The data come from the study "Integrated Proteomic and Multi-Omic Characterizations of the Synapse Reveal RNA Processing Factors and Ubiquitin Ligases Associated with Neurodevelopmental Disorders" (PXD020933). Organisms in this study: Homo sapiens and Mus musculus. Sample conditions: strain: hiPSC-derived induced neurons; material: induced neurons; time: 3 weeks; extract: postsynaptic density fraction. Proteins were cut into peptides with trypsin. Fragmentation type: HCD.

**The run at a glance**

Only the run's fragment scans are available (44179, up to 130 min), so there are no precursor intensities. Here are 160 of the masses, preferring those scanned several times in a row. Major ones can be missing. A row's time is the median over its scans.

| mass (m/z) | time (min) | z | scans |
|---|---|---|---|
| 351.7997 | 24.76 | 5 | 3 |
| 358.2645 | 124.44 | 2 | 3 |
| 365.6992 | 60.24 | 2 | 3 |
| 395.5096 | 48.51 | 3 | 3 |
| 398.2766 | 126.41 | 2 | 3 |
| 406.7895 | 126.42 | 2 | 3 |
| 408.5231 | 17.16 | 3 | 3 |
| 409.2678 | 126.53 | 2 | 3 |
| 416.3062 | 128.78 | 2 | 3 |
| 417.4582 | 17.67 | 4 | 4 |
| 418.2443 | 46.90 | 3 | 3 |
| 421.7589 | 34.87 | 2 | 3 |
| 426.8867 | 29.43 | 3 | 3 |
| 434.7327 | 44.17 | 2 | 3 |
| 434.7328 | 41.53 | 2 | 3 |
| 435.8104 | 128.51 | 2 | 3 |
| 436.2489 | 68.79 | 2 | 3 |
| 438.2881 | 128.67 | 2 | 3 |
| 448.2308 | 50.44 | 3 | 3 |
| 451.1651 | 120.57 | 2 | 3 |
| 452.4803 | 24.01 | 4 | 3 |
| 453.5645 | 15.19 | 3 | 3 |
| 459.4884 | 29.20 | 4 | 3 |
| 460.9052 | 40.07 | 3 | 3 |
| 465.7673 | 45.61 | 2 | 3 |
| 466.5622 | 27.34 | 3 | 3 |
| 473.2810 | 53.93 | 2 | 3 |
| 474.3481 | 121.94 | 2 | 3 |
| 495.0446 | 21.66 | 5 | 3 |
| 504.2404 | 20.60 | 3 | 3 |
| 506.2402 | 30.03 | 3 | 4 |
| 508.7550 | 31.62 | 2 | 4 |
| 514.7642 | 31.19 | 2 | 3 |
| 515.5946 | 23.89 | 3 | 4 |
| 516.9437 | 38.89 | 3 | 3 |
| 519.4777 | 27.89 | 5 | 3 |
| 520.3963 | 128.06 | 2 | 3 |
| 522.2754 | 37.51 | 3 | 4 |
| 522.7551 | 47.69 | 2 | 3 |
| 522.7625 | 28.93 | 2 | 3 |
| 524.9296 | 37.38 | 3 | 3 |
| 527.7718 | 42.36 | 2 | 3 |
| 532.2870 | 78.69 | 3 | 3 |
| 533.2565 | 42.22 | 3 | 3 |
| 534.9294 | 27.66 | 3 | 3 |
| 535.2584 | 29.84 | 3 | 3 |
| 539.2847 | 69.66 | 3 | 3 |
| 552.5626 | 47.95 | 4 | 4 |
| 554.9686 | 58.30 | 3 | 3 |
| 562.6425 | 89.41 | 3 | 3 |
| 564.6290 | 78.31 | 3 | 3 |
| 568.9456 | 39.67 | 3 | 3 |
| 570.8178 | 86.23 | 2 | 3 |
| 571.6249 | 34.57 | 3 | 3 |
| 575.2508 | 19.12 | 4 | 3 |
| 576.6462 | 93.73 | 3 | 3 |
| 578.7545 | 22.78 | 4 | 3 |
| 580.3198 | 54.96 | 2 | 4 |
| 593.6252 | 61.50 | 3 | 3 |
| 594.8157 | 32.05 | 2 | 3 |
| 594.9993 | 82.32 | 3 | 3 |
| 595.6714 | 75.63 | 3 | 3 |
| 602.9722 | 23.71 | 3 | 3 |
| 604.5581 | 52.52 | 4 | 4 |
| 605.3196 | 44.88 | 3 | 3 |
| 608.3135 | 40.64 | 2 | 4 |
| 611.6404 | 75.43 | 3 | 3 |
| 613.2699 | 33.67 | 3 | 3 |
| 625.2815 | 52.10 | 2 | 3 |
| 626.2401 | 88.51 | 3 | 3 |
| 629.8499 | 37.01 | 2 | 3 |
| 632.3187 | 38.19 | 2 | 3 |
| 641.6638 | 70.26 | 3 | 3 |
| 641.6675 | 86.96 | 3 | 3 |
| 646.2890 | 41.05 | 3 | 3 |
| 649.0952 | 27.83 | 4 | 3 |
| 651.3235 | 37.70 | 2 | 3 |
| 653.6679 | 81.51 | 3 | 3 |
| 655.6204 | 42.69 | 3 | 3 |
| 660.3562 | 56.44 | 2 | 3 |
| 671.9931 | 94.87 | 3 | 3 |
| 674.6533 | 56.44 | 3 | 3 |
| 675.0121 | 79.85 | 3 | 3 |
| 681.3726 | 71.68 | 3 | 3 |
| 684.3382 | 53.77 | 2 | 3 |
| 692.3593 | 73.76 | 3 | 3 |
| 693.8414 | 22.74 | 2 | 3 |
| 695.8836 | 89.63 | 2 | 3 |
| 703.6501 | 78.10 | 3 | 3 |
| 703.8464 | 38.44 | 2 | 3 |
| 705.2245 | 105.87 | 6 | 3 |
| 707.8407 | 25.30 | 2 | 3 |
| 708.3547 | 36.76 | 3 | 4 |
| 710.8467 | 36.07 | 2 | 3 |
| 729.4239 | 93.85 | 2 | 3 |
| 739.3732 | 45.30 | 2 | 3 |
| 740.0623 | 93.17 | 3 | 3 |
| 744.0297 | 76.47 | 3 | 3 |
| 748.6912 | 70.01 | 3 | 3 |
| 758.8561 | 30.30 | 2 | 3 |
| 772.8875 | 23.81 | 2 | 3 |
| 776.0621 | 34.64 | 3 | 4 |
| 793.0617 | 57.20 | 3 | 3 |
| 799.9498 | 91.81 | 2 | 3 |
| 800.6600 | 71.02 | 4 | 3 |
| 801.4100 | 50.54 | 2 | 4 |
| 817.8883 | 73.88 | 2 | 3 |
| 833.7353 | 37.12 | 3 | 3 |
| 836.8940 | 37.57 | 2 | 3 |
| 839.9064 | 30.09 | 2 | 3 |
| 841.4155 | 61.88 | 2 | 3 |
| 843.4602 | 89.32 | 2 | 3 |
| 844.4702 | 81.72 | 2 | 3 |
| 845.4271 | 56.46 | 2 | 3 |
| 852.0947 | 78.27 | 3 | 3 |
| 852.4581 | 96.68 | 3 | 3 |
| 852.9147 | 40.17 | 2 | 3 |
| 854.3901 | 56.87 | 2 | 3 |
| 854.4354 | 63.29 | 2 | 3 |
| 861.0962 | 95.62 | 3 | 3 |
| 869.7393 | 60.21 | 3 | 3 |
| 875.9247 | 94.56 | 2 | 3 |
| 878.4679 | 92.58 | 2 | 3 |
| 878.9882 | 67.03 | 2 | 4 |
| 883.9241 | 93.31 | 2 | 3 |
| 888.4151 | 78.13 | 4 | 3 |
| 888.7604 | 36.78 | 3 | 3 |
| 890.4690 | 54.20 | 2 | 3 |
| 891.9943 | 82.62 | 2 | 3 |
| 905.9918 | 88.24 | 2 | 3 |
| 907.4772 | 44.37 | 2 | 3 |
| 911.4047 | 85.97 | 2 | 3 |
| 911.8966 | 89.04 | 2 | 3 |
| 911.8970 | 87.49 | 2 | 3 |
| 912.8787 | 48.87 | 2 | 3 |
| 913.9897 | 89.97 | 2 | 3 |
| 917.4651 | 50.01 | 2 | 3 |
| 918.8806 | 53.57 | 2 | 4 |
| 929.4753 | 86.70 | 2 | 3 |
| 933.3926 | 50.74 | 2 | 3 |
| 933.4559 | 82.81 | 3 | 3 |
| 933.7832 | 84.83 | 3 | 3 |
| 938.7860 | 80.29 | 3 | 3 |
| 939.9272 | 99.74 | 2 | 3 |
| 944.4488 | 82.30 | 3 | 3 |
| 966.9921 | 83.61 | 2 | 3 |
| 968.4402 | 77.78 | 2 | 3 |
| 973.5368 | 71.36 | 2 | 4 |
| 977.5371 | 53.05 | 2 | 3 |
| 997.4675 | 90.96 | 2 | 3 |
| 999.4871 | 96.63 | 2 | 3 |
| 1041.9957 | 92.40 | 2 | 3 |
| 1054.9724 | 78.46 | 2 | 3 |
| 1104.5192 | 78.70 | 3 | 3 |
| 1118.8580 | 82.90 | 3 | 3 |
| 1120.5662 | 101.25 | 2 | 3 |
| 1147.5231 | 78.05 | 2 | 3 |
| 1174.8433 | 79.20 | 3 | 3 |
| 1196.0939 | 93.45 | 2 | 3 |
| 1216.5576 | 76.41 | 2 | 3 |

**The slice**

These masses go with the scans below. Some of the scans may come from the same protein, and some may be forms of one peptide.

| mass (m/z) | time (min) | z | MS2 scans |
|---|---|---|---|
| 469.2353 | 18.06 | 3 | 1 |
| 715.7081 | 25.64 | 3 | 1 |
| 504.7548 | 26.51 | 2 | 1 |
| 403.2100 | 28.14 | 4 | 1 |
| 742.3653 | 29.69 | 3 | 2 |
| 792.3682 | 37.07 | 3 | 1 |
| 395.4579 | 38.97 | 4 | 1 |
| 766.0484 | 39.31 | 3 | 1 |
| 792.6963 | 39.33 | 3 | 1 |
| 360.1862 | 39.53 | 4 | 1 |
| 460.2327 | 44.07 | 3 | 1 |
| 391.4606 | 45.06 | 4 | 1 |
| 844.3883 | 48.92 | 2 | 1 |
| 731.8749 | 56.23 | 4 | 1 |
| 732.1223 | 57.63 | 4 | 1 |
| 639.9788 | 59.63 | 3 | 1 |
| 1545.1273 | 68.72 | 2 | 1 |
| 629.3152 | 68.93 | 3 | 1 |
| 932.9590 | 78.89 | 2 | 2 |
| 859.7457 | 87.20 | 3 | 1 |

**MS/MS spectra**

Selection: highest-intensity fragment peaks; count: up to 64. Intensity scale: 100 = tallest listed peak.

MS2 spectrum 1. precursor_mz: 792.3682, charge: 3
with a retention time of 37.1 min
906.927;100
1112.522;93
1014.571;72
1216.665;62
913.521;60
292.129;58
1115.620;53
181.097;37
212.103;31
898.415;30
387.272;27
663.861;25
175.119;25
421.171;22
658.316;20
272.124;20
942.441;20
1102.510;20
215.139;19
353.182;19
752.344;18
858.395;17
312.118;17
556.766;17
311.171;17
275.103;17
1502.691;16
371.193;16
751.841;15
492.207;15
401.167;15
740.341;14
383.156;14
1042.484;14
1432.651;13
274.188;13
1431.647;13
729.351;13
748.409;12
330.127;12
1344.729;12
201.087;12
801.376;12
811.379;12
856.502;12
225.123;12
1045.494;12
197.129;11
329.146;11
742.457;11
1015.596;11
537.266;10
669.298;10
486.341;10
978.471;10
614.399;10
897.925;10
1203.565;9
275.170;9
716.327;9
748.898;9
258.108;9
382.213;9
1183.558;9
Suggested sequence: YQEAAPNVANNTGPHAASC[Carbamidomethyl]FGAK [confident, 99%]
Protein: Catenin delta-1 (CTNND1, O60716)
Peak identities: 272.124 [internal-EAA], 275.103 [b2-NH3], 275.170 [y3], 292.129 [b2], 311.171 [internal-PNV], 329.146 [internal-QEA], 421.171 [b3], 492.207 [b4], 669.298 [y6], 716.327 [y14++], 740.341 [y7], 751.841 [y15++], 752.344 [y15++ isotope], 801.376 [y16++], 811.379 [y8], 858.395 [y17++], 897.925 [y18-H2O++], 898.415 [y18-NH3++], 906.927 [y18++], 942.441 [y19++], 1042.484 [y21++], 1045.494 [y10], 1102.510 [y11], 1203.565 [y12], 1431.647 [y14], 1432.651 [y14 isotope], 1502.691 [y15]

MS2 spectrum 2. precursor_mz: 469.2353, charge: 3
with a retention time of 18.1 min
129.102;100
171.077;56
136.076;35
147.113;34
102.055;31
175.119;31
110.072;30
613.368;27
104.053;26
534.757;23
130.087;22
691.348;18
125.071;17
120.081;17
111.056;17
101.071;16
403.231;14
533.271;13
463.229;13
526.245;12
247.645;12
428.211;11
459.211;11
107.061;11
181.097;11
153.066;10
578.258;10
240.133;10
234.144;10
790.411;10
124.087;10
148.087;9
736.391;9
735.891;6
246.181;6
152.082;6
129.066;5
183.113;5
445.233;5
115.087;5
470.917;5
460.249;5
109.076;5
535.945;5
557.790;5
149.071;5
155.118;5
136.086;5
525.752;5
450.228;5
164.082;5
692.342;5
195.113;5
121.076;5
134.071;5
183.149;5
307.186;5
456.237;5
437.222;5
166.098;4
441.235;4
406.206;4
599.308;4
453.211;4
Suggested sequence: no reliable match

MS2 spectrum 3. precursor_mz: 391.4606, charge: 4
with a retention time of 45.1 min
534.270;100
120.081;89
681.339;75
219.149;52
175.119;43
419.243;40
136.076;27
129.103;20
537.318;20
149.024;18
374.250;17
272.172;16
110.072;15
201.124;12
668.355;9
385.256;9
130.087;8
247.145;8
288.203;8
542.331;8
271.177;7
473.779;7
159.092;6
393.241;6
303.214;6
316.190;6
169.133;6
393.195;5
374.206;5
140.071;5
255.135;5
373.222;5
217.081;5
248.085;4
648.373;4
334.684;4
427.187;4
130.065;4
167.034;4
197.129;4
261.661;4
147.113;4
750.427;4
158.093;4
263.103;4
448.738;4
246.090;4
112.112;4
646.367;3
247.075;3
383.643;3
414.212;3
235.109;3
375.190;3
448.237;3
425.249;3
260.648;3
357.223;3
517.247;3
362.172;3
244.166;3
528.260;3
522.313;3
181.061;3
Suggested sequence: [Delta:H(2)C(2)]-LDHKFDLMYAKR [likely, 75%]
Protein: Tubulin alpha-1A chain (TUBA1A, Q71U36) (or a close relative), if the peptide is right
Peak identities: 110.072 [immonium H], 112.112 [a1], 120.081 [immonium F], 136.076 [immonium Y], 158.093 [y1-NH3], 175.119 [y1], 255.135 [b2], 260.648 [b4++], 303.214 [y2], 334.684 [y5++], 357.223 [y3-NH3], 374.250 [y3], 448.237 [b7++], 448.738 [y7++], 528.260 [internal-DHKF], 537.318 [y4], 668.355 [y5]

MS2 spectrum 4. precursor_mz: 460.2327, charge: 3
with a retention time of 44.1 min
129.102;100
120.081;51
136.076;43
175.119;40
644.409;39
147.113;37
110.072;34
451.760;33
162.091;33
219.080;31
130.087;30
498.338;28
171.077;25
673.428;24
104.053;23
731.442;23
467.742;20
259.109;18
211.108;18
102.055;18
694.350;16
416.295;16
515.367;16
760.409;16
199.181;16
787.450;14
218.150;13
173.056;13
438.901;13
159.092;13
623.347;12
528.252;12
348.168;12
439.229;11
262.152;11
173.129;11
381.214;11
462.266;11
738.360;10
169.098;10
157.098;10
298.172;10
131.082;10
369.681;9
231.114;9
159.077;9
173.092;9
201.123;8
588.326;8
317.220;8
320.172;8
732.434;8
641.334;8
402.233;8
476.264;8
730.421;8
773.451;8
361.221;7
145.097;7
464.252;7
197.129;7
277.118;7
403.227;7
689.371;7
Suggested sequence: LD[Dehydrated]HKFDLM[Oxidation]YAK [probable, 85%]
Protein: Tubulin alpha-1A chain (TUBA1A, Q71U36) (or a close relative)
Peak identities: 104.053 [immonium M], 110.072 [immonium H], 120.081 [immonium F], 129.102 [y1-H2O], 130.087 [y1-NH3], 136.076 [immonium Y], 147.113 [y1], 201.123 [y2-NH3], 211.108 [b2], 218.150 [y2], 320.172 [a3], 348.168 [b3], 369.681 [b6++], 381.214 [y3], 438.901 [parent-CH4SO+++], 464.252 [y4-CH4SO], 476.264 [b4], 528.252 [y4], 641.334 [y5], 738.360 [b6]

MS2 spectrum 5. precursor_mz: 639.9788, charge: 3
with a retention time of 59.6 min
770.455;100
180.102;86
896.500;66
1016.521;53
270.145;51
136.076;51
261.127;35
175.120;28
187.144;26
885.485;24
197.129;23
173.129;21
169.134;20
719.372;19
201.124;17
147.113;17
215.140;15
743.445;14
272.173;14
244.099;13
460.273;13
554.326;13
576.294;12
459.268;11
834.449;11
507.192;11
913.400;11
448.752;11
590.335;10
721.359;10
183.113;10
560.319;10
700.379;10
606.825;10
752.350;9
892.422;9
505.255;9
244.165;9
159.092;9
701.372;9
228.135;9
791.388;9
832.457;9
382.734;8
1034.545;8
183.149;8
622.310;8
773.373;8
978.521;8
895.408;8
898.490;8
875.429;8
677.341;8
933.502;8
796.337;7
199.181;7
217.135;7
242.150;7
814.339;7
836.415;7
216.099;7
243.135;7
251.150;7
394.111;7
Suggested sequence: HIEW[Dioxidation]ESVLTNTAGC[Carbamidomethyl]LR [unlikely, 35%]
Protein: Catenin delta-1 (CTNND1, O60716), if the peptide is right
Peak identities: 159.092 [immonium W], 175.120 [y1], 251.150 [b2], 505.255 [y4], 576.294 [y5], 677.341 [y6], 773.373 [y7-H2O], 791.388 [y7], 814.339 [b6], 913.400 [b7]

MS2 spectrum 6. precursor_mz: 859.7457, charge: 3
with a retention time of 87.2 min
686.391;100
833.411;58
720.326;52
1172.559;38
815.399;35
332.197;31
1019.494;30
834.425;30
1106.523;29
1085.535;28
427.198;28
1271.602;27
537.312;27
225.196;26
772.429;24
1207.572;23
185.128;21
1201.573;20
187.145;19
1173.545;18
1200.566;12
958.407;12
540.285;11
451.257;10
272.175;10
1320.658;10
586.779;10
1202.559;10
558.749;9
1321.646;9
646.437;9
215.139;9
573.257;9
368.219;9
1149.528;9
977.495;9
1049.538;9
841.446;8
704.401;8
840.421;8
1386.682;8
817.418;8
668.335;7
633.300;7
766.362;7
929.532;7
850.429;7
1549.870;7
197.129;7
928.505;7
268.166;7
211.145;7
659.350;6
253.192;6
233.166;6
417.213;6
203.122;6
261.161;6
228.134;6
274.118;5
Suggested sequence: VMEQNQNNWLLTSWISNEGASR [probable, 90%]
Protein: Ephrin type-A receptor 5 (EPHA5, P54756)
Peak identities: 203.122 [a2], 417.213 [y8++], 633.300 [y6], 720.326 [y7], 815.399 [y8-H2O], 833.411 [y8], 958.407 [b8], 1019.494 [y9], 1106.523 [y10], 1207.572 [y11], 1320.658 [y12]

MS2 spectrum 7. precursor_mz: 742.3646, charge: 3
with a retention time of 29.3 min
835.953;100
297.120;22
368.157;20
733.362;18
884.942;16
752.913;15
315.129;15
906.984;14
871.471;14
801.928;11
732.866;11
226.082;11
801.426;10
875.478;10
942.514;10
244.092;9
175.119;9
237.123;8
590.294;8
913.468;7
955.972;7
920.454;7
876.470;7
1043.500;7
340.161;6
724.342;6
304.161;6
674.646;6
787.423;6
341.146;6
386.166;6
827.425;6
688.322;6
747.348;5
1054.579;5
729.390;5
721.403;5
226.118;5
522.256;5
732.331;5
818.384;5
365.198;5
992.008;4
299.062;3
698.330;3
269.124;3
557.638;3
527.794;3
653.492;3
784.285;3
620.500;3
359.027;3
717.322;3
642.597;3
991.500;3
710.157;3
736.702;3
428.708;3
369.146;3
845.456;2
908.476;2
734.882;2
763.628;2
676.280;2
Suggested sequence: ENAAAPS[Phospho]PVRAPAPSPAKEER [confident, 99%]
Protein: Paralemmin-1 (PALM, O75781)
Peak identities: 175.119 [y1], 226.082 [b2-H2O], 244.092 [b2], 297.120 [b3-H2O], 304.161 [y2], 315.129 [b3], 365.198 [y6++], 368.157 [b4-H2O], 369.146 [b4-NH3], 386.166 [b4], 729.390 [y6], 752.913 [y14++], 787.423 [y15-H3PO4++], 835.953 [y16-H3PO4++], 871.471 [y17-H3PO4++], 884.942 [y16++], 906.984 [y18-H3PO4++], 913.468 [y8], 920.454 [y17++], 942.514 [y19-H3PO4++], 955.972 [y18++], 991.500 [y19++], 992.008 [y19++ isotope]

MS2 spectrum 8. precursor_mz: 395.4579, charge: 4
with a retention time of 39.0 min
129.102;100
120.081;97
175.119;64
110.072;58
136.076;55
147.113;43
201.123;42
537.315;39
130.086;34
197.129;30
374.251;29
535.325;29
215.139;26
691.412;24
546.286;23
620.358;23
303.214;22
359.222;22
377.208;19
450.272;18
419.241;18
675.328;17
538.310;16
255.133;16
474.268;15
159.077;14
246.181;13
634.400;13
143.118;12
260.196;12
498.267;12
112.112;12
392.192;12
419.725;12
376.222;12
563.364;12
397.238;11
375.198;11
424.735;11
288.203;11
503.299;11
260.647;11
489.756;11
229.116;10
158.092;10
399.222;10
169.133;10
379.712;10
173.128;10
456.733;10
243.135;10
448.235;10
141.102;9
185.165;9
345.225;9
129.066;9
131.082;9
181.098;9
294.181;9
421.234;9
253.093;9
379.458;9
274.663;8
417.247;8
Suggested sequence: [Delta:H(2)C(2)]-LDHKFDLM[Oxidation]YAKR [probable, 85%]
Protein: Tubulin alpha-1A chain (TUBA1A, Q71U36) (or a close relative)
Peak identities: 110.072 [immonium H], 112.112 [a1], 120.081 [immonium F], 136.076 [immonium Y], 158.092 [y1-NH3], 175.119 [y1], 255.133 [b2], 260.647 [b4++], 303.214 [y2], 374.251 [y3], 379.458 [parent-CH4SO++++], 379.712 [parent-CH4SO++++ isotope], 392.192 [b3], 399.222 [y6++], 424.735 [y7-CH4SO++], 448.235 [b7++], 456.733 [y7++], 537.315 [y4]

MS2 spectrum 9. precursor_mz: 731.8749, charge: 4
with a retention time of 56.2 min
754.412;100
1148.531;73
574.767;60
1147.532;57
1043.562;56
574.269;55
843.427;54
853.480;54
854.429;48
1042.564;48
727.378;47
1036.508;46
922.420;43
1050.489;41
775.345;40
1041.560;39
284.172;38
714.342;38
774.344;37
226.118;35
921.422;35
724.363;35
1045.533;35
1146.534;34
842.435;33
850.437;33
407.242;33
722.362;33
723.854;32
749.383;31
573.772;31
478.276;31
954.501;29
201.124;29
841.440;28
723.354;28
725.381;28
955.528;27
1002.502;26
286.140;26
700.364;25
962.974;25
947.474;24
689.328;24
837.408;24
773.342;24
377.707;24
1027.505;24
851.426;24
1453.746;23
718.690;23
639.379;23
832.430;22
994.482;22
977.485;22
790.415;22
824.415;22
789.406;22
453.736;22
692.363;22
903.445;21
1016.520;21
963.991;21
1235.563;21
Suggested sequence: AVVHAVDGTAENGIHPLSSSEVDELIHK [probable, 90%]
Protein: a variant or close relative of Paralemmin-1 (PALM, O75781)
Peak identities: 201.124 [internal-LS], 284.172 [y2], 286.140 [internal-AVD], 377.707 [y6++], 407.242 [b4], 478.276 [b5], 573.772 [b12-H2O++], 574.269 [b12-NH3++], 574.767 [b12-NH3++ isotope], 639.379 [y5], 692.363 [b7], 724.363 [b22+++], 727.378 [y13++], 749.383 [b8], 754.412 [y6], 832.430 [b9-H2O], 841.440 [b17++], 843.427 [b25+++], 850.437 [b9], 853.480 [y7], 962.974 [b20-H2O++], 1002.502 [y18++], 1027.505 [b21-H2O++], 1036.508 [b21++], 1146.534 [b12-H2O], 1147.532 [b12-NH3], 1148.531 [b12-NH3 isotope], 1453.746 [y13]

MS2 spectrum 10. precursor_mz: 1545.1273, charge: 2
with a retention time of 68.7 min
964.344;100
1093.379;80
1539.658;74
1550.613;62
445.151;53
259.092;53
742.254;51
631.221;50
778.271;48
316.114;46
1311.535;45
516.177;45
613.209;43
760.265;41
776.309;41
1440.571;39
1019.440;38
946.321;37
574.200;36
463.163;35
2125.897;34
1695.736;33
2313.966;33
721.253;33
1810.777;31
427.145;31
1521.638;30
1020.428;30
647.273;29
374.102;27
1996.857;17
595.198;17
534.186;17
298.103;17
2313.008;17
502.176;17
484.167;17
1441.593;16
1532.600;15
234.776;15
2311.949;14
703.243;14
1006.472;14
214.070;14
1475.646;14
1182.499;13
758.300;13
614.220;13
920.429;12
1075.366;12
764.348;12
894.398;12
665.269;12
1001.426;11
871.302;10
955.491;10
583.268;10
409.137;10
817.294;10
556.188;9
Suggested sequence: EDM[Oxidation]AALEKDYEEVGVDSVEGEGEEEGEE [confident, 99%]
Protein: Tubulin alpha-1A chain (TUBA1A, Q71U36) (or a close relative)
Peak identities: 259.092 [y2-H2O], 316.114 [y3-H2O], 374.102 [b3-H2O], 445.151 [y4-H2O], 463.163 [y4], 516.177 [b5-H2O], 534.186 [b5], 574.200 [y5-H2O], 583.268 [b6-CH4SO], 647.273 [b6], 703.243 [y6-H2O], 721.253 [y6], 758.300 [b7-H2O], 760.265 [y7-H2O], 776.309 [b7], 778.271 [y7], 946.321 [y9-H2O], 964.344 [y9], 1001.426 [b9-H2O], 1019.440 [b9], 1075.366 [y10-H2O], 1093.379 [y10], 1182.499 [b10], 1311.535 [b11], 1440.571 [b12], 1475.646 [b13-CH4SO], 1521.638 [b13-H2O], 1532.600 [y15-H2O], 1539.658 [b13], 1550.613 [y15], 1695.736 [b15], 1810.777 [b16], 1996.857 [b18], 2125.897 [b19], 2311.949 [b21], 2313.966 [y21]

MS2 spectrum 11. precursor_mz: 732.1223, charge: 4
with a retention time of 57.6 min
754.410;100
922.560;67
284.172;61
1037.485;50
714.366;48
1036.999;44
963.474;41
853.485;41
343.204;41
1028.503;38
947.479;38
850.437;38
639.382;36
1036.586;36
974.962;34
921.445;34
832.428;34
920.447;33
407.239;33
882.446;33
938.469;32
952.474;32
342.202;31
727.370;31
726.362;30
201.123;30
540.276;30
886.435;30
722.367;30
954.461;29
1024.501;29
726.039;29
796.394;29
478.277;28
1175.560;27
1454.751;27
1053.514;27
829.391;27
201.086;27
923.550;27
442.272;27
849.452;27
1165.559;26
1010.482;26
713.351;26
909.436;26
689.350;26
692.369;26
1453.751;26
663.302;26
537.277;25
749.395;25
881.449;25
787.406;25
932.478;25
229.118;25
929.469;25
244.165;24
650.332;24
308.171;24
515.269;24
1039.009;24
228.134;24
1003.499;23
Relative to scan 9, the neutral mass is about 0.99 Da heavier. Shared peaks include that scan's b8, b9, y2, y5, y6, y7, y13 and y13++. Shifted by that mass, divided by the ion's charge: that scan's b21++ to 1036.999.
Suggested sequence: AVVHAVDGTAEN[Deamidated]GIHPLSSSEVDELIHK [likely, 70%]
Protein: a variant or close relative of Paralemmin-1 (PALM, O75781), if the peptide is right
Peak identities: 284.172 [y2], 308.171 [internal-VHA], 407.239 [b4], 478.277 [b5], 639.382 [y5], 692.369 [b7], 726.362 [y20+++], 727.370 [y13++], 749.395 [b8], 754.410 [y6], 787.406 [y14-NH3++], 832.428 [b9-H2O], 850.437 [b9], 853.485 [y7], 881.449 [b26+++], 920.447 [b19-NH3++], 929.469 [y17-H2O++], 938.469 [y17++], 963.474 [b20-H2O++], 1036.999 [b21++], 1165.559 [b12], 1453.751 [y13], 1454.751 [y13 isotope]

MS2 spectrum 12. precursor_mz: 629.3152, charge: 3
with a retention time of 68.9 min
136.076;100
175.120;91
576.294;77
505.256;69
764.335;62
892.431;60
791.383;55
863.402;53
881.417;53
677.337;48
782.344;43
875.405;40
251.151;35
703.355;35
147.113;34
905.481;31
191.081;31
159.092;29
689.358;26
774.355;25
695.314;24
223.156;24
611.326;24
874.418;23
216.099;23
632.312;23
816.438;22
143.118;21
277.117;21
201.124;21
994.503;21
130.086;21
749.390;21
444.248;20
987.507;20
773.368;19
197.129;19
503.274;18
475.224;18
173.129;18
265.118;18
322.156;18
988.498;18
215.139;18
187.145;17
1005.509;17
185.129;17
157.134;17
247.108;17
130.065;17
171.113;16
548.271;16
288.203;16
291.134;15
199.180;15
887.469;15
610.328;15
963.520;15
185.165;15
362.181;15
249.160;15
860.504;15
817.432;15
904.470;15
Suggested sequence: HIEWESVLTNTAGC[Carbamidomethyl]LR [confident, 99%]
Protein: Catenin delta-1 (CTNND1, O60716)
Peak identities: 159.092 [immonium W], 175.120 [y1], 187.145 [internal-LT-CO], 197.129 [internal-LT-H2O], 215.139 [internal-LT], 216.099 [internal-TN], 223.156 [a2], 251.151 [b2], 288.203 [y2], 362.181 [b3-H2O], 505.256 [y4], 548.271 [b9++], 576.294 [y5], 677.337 [y6], 695.314 [b5], 764.335 [b6-H2O], 773.368 [y7-H2O], 774.355 [y7-NH3], 782.344 [b6], 791.383 [y7], 863.402 [b7-H2O], 874.418 [y8-H2O], 875.405 [y8-NH3], 881.417 [b7], 892.431 [y8], 987.507 [y9-H2O], 988.498 [y9-NH3], 994.503 [b8], 1005.509 [y9]

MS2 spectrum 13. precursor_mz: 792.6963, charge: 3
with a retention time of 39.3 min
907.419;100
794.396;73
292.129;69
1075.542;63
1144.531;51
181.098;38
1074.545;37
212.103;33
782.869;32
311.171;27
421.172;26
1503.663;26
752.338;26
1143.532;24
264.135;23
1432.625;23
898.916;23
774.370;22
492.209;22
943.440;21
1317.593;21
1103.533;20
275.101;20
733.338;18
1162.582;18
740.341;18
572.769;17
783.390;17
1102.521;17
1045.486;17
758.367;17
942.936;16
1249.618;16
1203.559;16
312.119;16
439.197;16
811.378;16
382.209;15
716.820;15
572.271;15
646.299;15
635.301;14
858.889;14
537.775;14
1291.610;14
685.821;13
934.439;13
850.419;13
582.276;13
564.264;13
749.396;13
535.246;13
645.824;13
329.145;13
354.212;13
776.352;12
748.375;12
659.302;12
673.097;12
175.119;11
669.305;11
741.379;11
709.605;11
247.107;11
Against scan 1, this peptide measures about 0.98 Da heavier. Shared peaks include that scan's b3, b4, y6, y7, y8, y10, y11 and y12. Shifted by that mass, divided by the ion's charge: scan 1's y14 to 1432.625, y14++ to 716.820, y15 to 1503.663, y15++ to 752.338, y17++ to 858.889.
Suggested sequence: YQEAAPNVAN[Deamidated]NTGPHAASC[Carbamidomethyl]FGAK [probable, 90%] / YQEAAPNVANN[Deamidated]TGPHAASC[Carbamidomethyl]FGAK [unlikely, 5%]
These differ only in where the modification sits.
Protein: Catenin delta-1 (CTNND1, O60716)
Peak identities (top candidate): 264.135 [a2], 275.101 [b2-NH3], 292.129 [b2], 311.171 [internal-PNV], 329.145 [internal-QEA], 382.209 [internal-APNV], 421.172 [b3], 492.209 [b4], 582.276 [y5], 659.302 [y13++], 669.305 [y6], 716.820 [y14++], 740.341 [y7], 752.338 [y15++], 811.378 [y8], 858.889 [y17++], 898.916 [y18-NH3++], 907.419 [y18++], 942.936 [y19++], 943.440 [y19++ isotope], 1045.486 [y10], 1102.521 [y11], 1103.533 [y11 isotope], 1203.559 [y12], 1317.593 [y13], 1432.625 [y14], 1503.663 [y15]

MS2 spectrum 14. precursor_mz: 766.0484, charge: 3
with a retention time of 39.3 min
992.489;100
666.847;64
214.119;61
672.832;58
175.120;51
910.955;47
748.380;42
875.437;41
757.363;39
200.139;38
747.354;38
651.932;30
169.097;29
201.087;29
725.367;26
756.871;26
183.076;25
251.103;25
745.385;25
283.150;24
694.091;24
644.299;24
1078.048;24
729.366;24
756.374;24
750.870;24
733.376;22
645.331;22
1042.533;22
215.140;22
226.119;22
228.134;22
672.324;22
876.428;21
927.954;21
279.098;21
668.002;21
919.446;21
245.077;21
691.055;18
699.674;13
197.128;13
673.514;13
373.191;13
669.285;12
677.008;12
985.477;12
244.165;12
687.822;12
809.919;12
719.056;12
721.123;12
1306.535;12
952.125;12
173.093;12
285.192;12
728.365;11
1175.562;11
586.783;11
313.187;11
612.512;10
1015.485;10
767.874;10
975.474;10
Suggested sequence: AAAVYAMEINVEKDKQTGETK [probable, 90%]
Protein: Isoform 6 of PALM2-AKAP2 fusion protein (PALM2AKAP2, Q9Y2D5-8)
Peak identities: 214.119 [b3], 285.192 [a4], 313.187 [b4], 809.919 [y14++], 875.437 [y15++], 910.955 [y16++], 992.489 [y17++]

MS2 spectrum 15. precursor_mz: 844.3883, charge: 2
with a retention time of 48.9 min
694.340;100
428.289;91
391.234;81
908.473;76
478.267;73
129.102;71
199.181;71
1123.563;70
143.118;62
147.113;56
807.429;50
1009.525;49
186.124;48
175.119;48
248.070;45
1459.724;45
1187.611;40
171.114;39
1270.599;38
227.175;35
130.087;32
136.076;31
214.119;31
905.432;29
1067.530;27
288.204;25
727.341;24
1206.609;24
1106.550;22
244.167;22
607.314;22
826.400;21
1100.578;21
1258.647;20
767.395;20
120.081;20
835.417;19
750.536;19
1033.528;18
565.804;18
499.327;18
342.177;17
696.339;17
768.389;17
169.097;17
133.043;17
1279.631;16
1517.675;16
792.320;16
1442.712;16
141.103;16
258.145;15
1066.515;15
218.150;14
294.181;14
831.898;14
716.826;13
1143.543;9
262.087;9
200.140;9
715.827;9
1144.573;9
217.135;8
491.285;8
Suggested sequence: GISC[Carbamidomethyl]M[Oxidation]NTTLSESPFK [confident, 99%]
Protein: Inorganic pyrophosphatase (PPA1, Q15181)
Peak identities: 120.081 [immonium F], 129.102 [y1-H2O], 130.087 [y1-NH3], 133.043 [immonium C(cam)], 143.118 [a2], 147.113 [y1], 171.114 [b2], 248.070 [internal-SC[Carbamidomethyl]], 258.145 [b3], 262.087 [internal-M[Oxidation]N], 294.181 [y2], 391.234 [y3], 478.267 [y4], 607.314 [y5], 694.340 [y6], 807.429 [y7], 908.473 [y8], 1009.525 [y9], 1123.563 [y10], 1206.609 [y11-CH4SO], 1270.599 [y11], 1517.675 [y13]

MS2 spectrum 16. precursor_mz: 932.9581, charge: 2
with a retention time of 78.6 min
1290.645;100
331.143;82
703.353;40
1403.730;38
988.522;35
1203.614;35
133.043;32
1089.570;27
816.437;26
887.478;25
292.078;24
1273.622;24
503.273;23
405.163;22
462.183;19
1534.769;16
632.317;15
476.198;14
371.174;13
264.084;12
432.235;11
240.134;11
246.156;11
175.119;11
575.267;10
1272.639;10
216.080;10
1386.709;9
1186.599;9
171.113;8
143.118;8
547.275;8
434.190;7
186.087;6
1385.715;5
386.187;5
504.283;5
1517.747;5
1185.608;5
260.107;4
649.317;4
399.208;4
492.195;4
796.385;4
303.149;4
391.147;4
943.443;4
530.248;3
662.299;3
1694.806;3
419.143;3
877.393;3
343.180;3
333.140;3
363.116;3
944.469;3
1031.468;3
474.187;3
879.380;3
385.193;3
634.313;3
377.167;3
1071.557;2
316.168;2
Suggested sequence: AVC[Carbamidomethyl]MLSNTTAIAEAWAR [confident, 99%]
Protein: Tubulin alpha-1A chain (TUBA1A, Q71U36) (or a close relative)
Peak identities: 133.043 [immonium C(cam)], 143.118 [a2], 171.113 [b2], 175.119 [y1], 246.156 [y2], 260.107 [internal-VC[Carbamidomethyl]], 264.084 [internal-C[Carbamidomethyl]M-CO], 292.078 [internal-C[Carbamidomethyl]M], 303.149 [a3], 331.143 [b3], 391.147 [internal-VC[Carbamidomethyl]M], 405.163 [internal-C[Carbamidomethyl]ML], 432.235 [y3], 434.190 [a4], 462.183 [b4], 492.195 [internal-C[Carbamidomethyl]MLS], 503.273 [y4], 547.275 [a5], 575.267 [b5], 632.317 [y5], 662.299 [b6], 703.353 [y6], 816.437 [y7], 877.393 [b8], 887.478 [y8], 988.522 [y9], 1031.468 [b10-H2O], 1071.557 [y10-H2O], 1089.570 [y10], 1185.608 [y11-H2O], 1203.614 [y11], 1272.639 [y12-H2O], 1273.622 [y12-NH3], 1290.645 [y12], 1385.715 [y13-H2O], 1386.709 [y13-NH3], 1403.730 [y13], 1517.747 [y14-NH3], 1534.769 [y14], 1694.806 [y15]

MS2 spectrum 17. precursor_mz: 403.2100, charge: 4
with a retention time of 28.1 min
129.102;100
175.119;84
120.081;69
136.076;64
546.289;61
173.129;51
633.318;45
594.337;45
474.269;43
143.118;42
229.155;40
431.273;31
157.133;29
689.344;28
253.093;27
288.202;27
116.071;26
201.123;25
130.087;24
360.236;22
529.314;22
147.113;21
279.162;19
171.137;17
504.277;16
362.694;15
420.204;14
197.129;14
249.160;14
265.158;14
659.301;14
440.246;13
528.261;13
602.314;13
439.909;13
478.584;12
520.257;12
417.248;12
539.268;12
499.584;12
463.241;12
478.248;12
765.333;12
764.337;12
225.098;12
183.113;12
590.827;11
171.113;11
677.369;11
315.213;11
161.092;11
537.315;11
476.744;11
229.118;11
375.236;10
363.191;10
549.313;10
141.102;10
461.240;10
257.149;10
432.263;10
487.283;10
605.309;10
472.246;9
Suggested sequence: LDHKFDLM[Oxidation]YAK[Carbamidomethyl]R [probable, 90%]
Protein: Tubulin alpha-1A chain (TUBA1A, Q71U36) (or a close relative)
Peak identities: 120.081 [immonium F], 136.076 [immonium Y], 175.119 [y1], 201.123 [a2], 229.118 [b2], 360.236 [y2], 431.273 [y3], 461.240 [y10+++], 499.584 [y11+++], 594.337 [y4], 677.369 [y5-CH4SO]

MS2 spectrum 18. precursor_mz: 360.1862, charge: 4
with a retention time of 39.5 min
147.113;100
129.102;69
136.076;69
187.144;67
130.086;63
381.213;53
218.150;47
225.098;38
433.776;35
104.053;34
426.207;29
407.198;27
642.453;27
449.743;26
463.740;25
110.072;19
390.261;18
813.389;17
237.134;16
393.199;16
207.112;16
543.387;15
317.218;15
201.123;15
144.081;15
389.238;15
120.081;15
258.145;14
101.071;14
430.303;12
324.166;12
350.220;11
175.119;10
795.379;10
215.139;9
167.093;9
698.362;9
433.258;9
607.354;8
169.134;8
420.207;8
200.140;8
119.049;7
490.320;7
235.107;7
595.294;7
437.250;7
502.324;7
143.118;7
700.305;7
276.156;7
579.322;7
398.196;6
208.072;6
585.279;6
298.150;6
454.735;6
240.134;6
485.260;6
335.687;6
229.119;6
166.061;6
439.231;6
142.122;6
Suggested sequence: LDH[Carbamidomethyl]KFDLMYAK [possible, 40%] / LDHK[Carbamidomethyl]FDLMYAK [unlikely, 25%] / [Carbamidomethyl]-LDHKFDLMYAK [unlikely, 10%]
These differ only in where the modification sits.
Protein: Tubulin alpha-1A chain (TUBA1A, Q71U36) (or a close relative), if the peptide is right
Peak identities (top candidate): 104.053 [immonium M], 110.072 [immonium H], 120.081 [immonium F], 129.102 [y1-H2O], 130.086 [y1-NH3], 136.076 [immonium Y], 147.113 [y1], 200.140 [y2-H2O], 201.123 [a2], 207.112 [internal-YA-CO], 218.150 [y2], 229.119 [b2], 235.107 [internal-YA], 381.213 [y3], 398.196 [b6-H2O++], 407.198 [b6++], 454.735 [b7-H2O++], 463.740 [b7++], 585.279 [internal-DH[Carbamidomethyl]KF], 698.362 [b5], 795.379 [b6-H2O], 813.389 [b6]

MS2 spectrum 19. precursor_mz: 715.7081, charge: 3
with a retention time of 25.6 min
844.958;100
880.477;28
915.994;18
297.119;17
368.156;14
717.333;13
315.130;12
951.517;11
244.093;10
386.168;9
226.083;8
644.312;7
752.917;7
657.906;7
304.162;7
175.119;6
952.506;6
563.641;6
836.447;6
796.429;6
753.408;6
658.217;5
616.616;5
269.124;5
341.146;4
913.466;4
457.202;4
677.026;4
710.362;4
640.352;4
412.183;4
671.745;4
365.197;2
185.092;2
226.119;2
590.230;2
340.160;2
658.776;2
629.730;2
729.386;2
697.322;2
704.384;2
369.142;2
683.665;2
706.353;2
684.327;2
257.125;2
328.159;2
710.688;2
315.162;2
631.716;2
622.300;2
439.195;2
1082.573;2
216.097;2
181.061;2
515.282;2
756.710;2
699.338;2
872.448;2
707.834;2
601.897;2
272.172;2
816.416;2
Compared with scan 7, the neutral mass is about 79.97 Da lighter. Recurring here: scan 7's b3, b4, y1, y2, y6, y6++, y8 and y14++. Shifted by that mass, divided by the ion's charge: that scan's y16++ to 844.958, y17++ to 880.477, y18++ to 915.994, y19++ to 951.517.
Suggested sequence: ENAAAPSPVRAPAPSPAKEER [confident, 99%]
Protein: Paralemmin-1 (PALM, O75781)
Peak identities: 175.119 [y1], 185.092 [internal-PS], 216.097 [a2], 226.083 [b2-H2O], 244.093 [b2], 257.125 [internal-NAA], 297.119 [b3-H2O], 304.162 [y2], 315.130 [b3], 328.159 [internal-NAAA], 365.197 [y6++], 368.156 [b4-H2O], 369.142 [b4-NH3], 386.168 [b4], 439.195 [b5-H2O], 457.202 [b5], 704.384 [y13++], 729.386 [y6], 752.917 [y14++], 796.429 [y15++], 816.416 [y7], 836.447 [y16-NH3++], 844.958 [y16++], 880.477 [y17++], 913.466 [y8], 915.994 [y18++], 951.517 [y19++]

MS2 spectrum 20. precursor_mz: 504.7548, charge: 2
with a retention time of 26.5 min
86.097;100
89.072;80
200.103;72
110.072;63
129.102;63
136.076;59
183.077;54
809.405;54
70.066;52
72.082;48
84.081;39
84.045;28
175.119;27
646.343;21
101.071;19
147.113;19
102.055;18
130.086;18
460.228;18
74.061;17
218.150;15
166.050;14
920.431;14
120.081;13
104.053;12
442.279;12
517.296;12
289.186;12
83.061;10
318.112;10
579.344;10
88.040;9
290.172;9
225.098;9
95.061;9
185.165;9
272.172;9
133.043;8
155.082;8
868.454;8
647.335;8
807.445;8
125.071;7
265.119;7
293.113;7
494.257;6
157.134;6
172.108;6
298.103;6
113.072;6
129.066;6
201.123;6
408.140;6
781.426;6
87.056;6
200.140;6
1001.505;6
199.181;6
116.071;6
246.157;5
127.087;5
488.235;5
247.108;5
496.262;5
Suggested sequence: AQYEN[Deamidated]IAAK [probable, 95%]
Protein: Peripherin (Prph, P15331, Mus musculus)
Peak identities: 84.045 [immonium E-H2O], 84.081 [immonium K-NH3], 86.097 [immonium L/I], 101.071 [immonium Q], 102.055 [immonium E], 129.102 [y1-H2O], 130.086 [y1-NH3], 136.076 [immonium Y], 147.113 [y1], 172.108 [a2], 183.077 [b2-NH3], 200.103 [b2], 200.140 [y2-H2O], 201.123 [y2-NH3], 218.150 [y2], 289.186 [y3], 408.140 [internal-YEN[Deamidated]], 460.228 [y8-H2O++], 517.296 [y5], 646.343 [y6], 809.405 [y7], 920.431 [y8-NH3]

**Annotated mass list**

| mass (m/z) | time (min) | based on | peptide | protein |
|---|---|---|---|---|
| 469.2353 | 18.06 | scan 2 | unlabelled | - |
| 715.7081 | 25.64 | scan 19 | ENAAAPSPVRAPAPSPAKEER | PALM |
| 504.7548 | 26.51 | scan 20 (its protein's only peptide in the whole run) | AQYEN[Deamidated]IAAK | Prph (rests on one peptide) |
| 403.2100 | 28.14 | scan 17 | LDHKFDLM[Oxidation]YAK[Carbamidomethyl]R | TUBA1A (or a close relative) |
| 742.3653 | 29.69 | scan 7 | ENAAAPS[Phospho]PVRAPAPSPAKEER | PALM |
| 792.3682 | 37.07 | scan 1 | YQEAAPNVANNTGPHAASC[Carbamidomethyl]FGAK | CTNND1 |
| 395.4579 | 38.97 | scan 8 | [Delta:H(2)C(2)]-LDHKFDLM[Oxidation]YAKR | TUBA1A (or a close relative) |
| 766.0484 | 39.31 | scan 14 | AAAVYAMEINVEKDKQTGETK | PALM2AKAP2 |
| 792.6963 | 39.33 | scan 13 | YQEAAPNVAN[Deamidated]NTGPHAASC[Carbamidomethyl]FGAK (site uncertain) | CTNND1 |
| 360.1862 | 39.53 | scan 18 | LDH[Carbamidomethyl]KFDLMYAK (only a guess) | TUBA1A (or a close relative), if the peptide is right |
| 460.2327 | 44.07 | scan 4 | LD[Dehydrated]HKFDLM[Oxidation]YAK | TUBA1A (or a close relative) |
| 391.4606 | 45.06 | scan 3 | [Delta:H(2)C(2)]-LDHKFDLMYAKR (uncertain) | TUBA1A (or a close relative), if the peptide is right |
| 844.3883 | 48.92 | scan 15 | GISC[Carbamidomethyl]M[Oxidation]NTTLSESPFK | PPA1 |
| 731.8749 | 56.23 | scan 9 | AVVHAVDGTAENGIHPLSSSEVDELIHK | a variant or close relative of PALM |
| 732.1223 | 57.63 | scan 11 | AVVHAVDGTAEN[Deamidated]GIHPLSSSEVDELIHK (uncertain) | a variant or close relative of PALM, if the peptide is right |
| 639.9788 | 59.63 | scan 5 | HIEW[Dioxidation]ESVLTNTAGC[Carbamidomethyl]LR (only a guess) | CTNND1, if the peptide is right |
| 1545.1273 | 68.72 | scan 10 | EDM[Oxidation]AALEKDYEEVGVDSVEGEGEEEGEE | TUBA1A (or a close relative) |
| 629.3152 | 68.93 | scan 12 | HIEWESVLTNTAGC[Carbamidomethyl]LR | CTNND1 |
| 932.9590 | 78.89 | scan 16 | AVC[Carbamidomethyl]MLSNTTAIAEAWAR | TUBA1A (or a close relative) |
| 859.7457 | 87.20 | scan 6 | VMEQNQNNWLLTSWISNEGASR | EPHA5 |

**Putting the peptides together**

- Scans 1, 12 and 13: 2 peptides of Catenin delta-1 (CTNND1, O60716). These scans cover residues 520-535 and 600-622 of its 968 residues. Scan 5 may belong here too.
- Scans 4, 8, 10, 16 and 17: 4 peptides of Tubulin alpha-1A chain (TUBA1A, Q71U36). These scans cover residues 374-402 and 423-450 of its 451 residues. Each could also come from a close relative. Scans 3 and 18 may belong here too.
- Scans 7, 9 and 19: 2 peptides of Paralemmin-1 (PALM, O75781) or of its close relatives. Scan 11 may belong here too.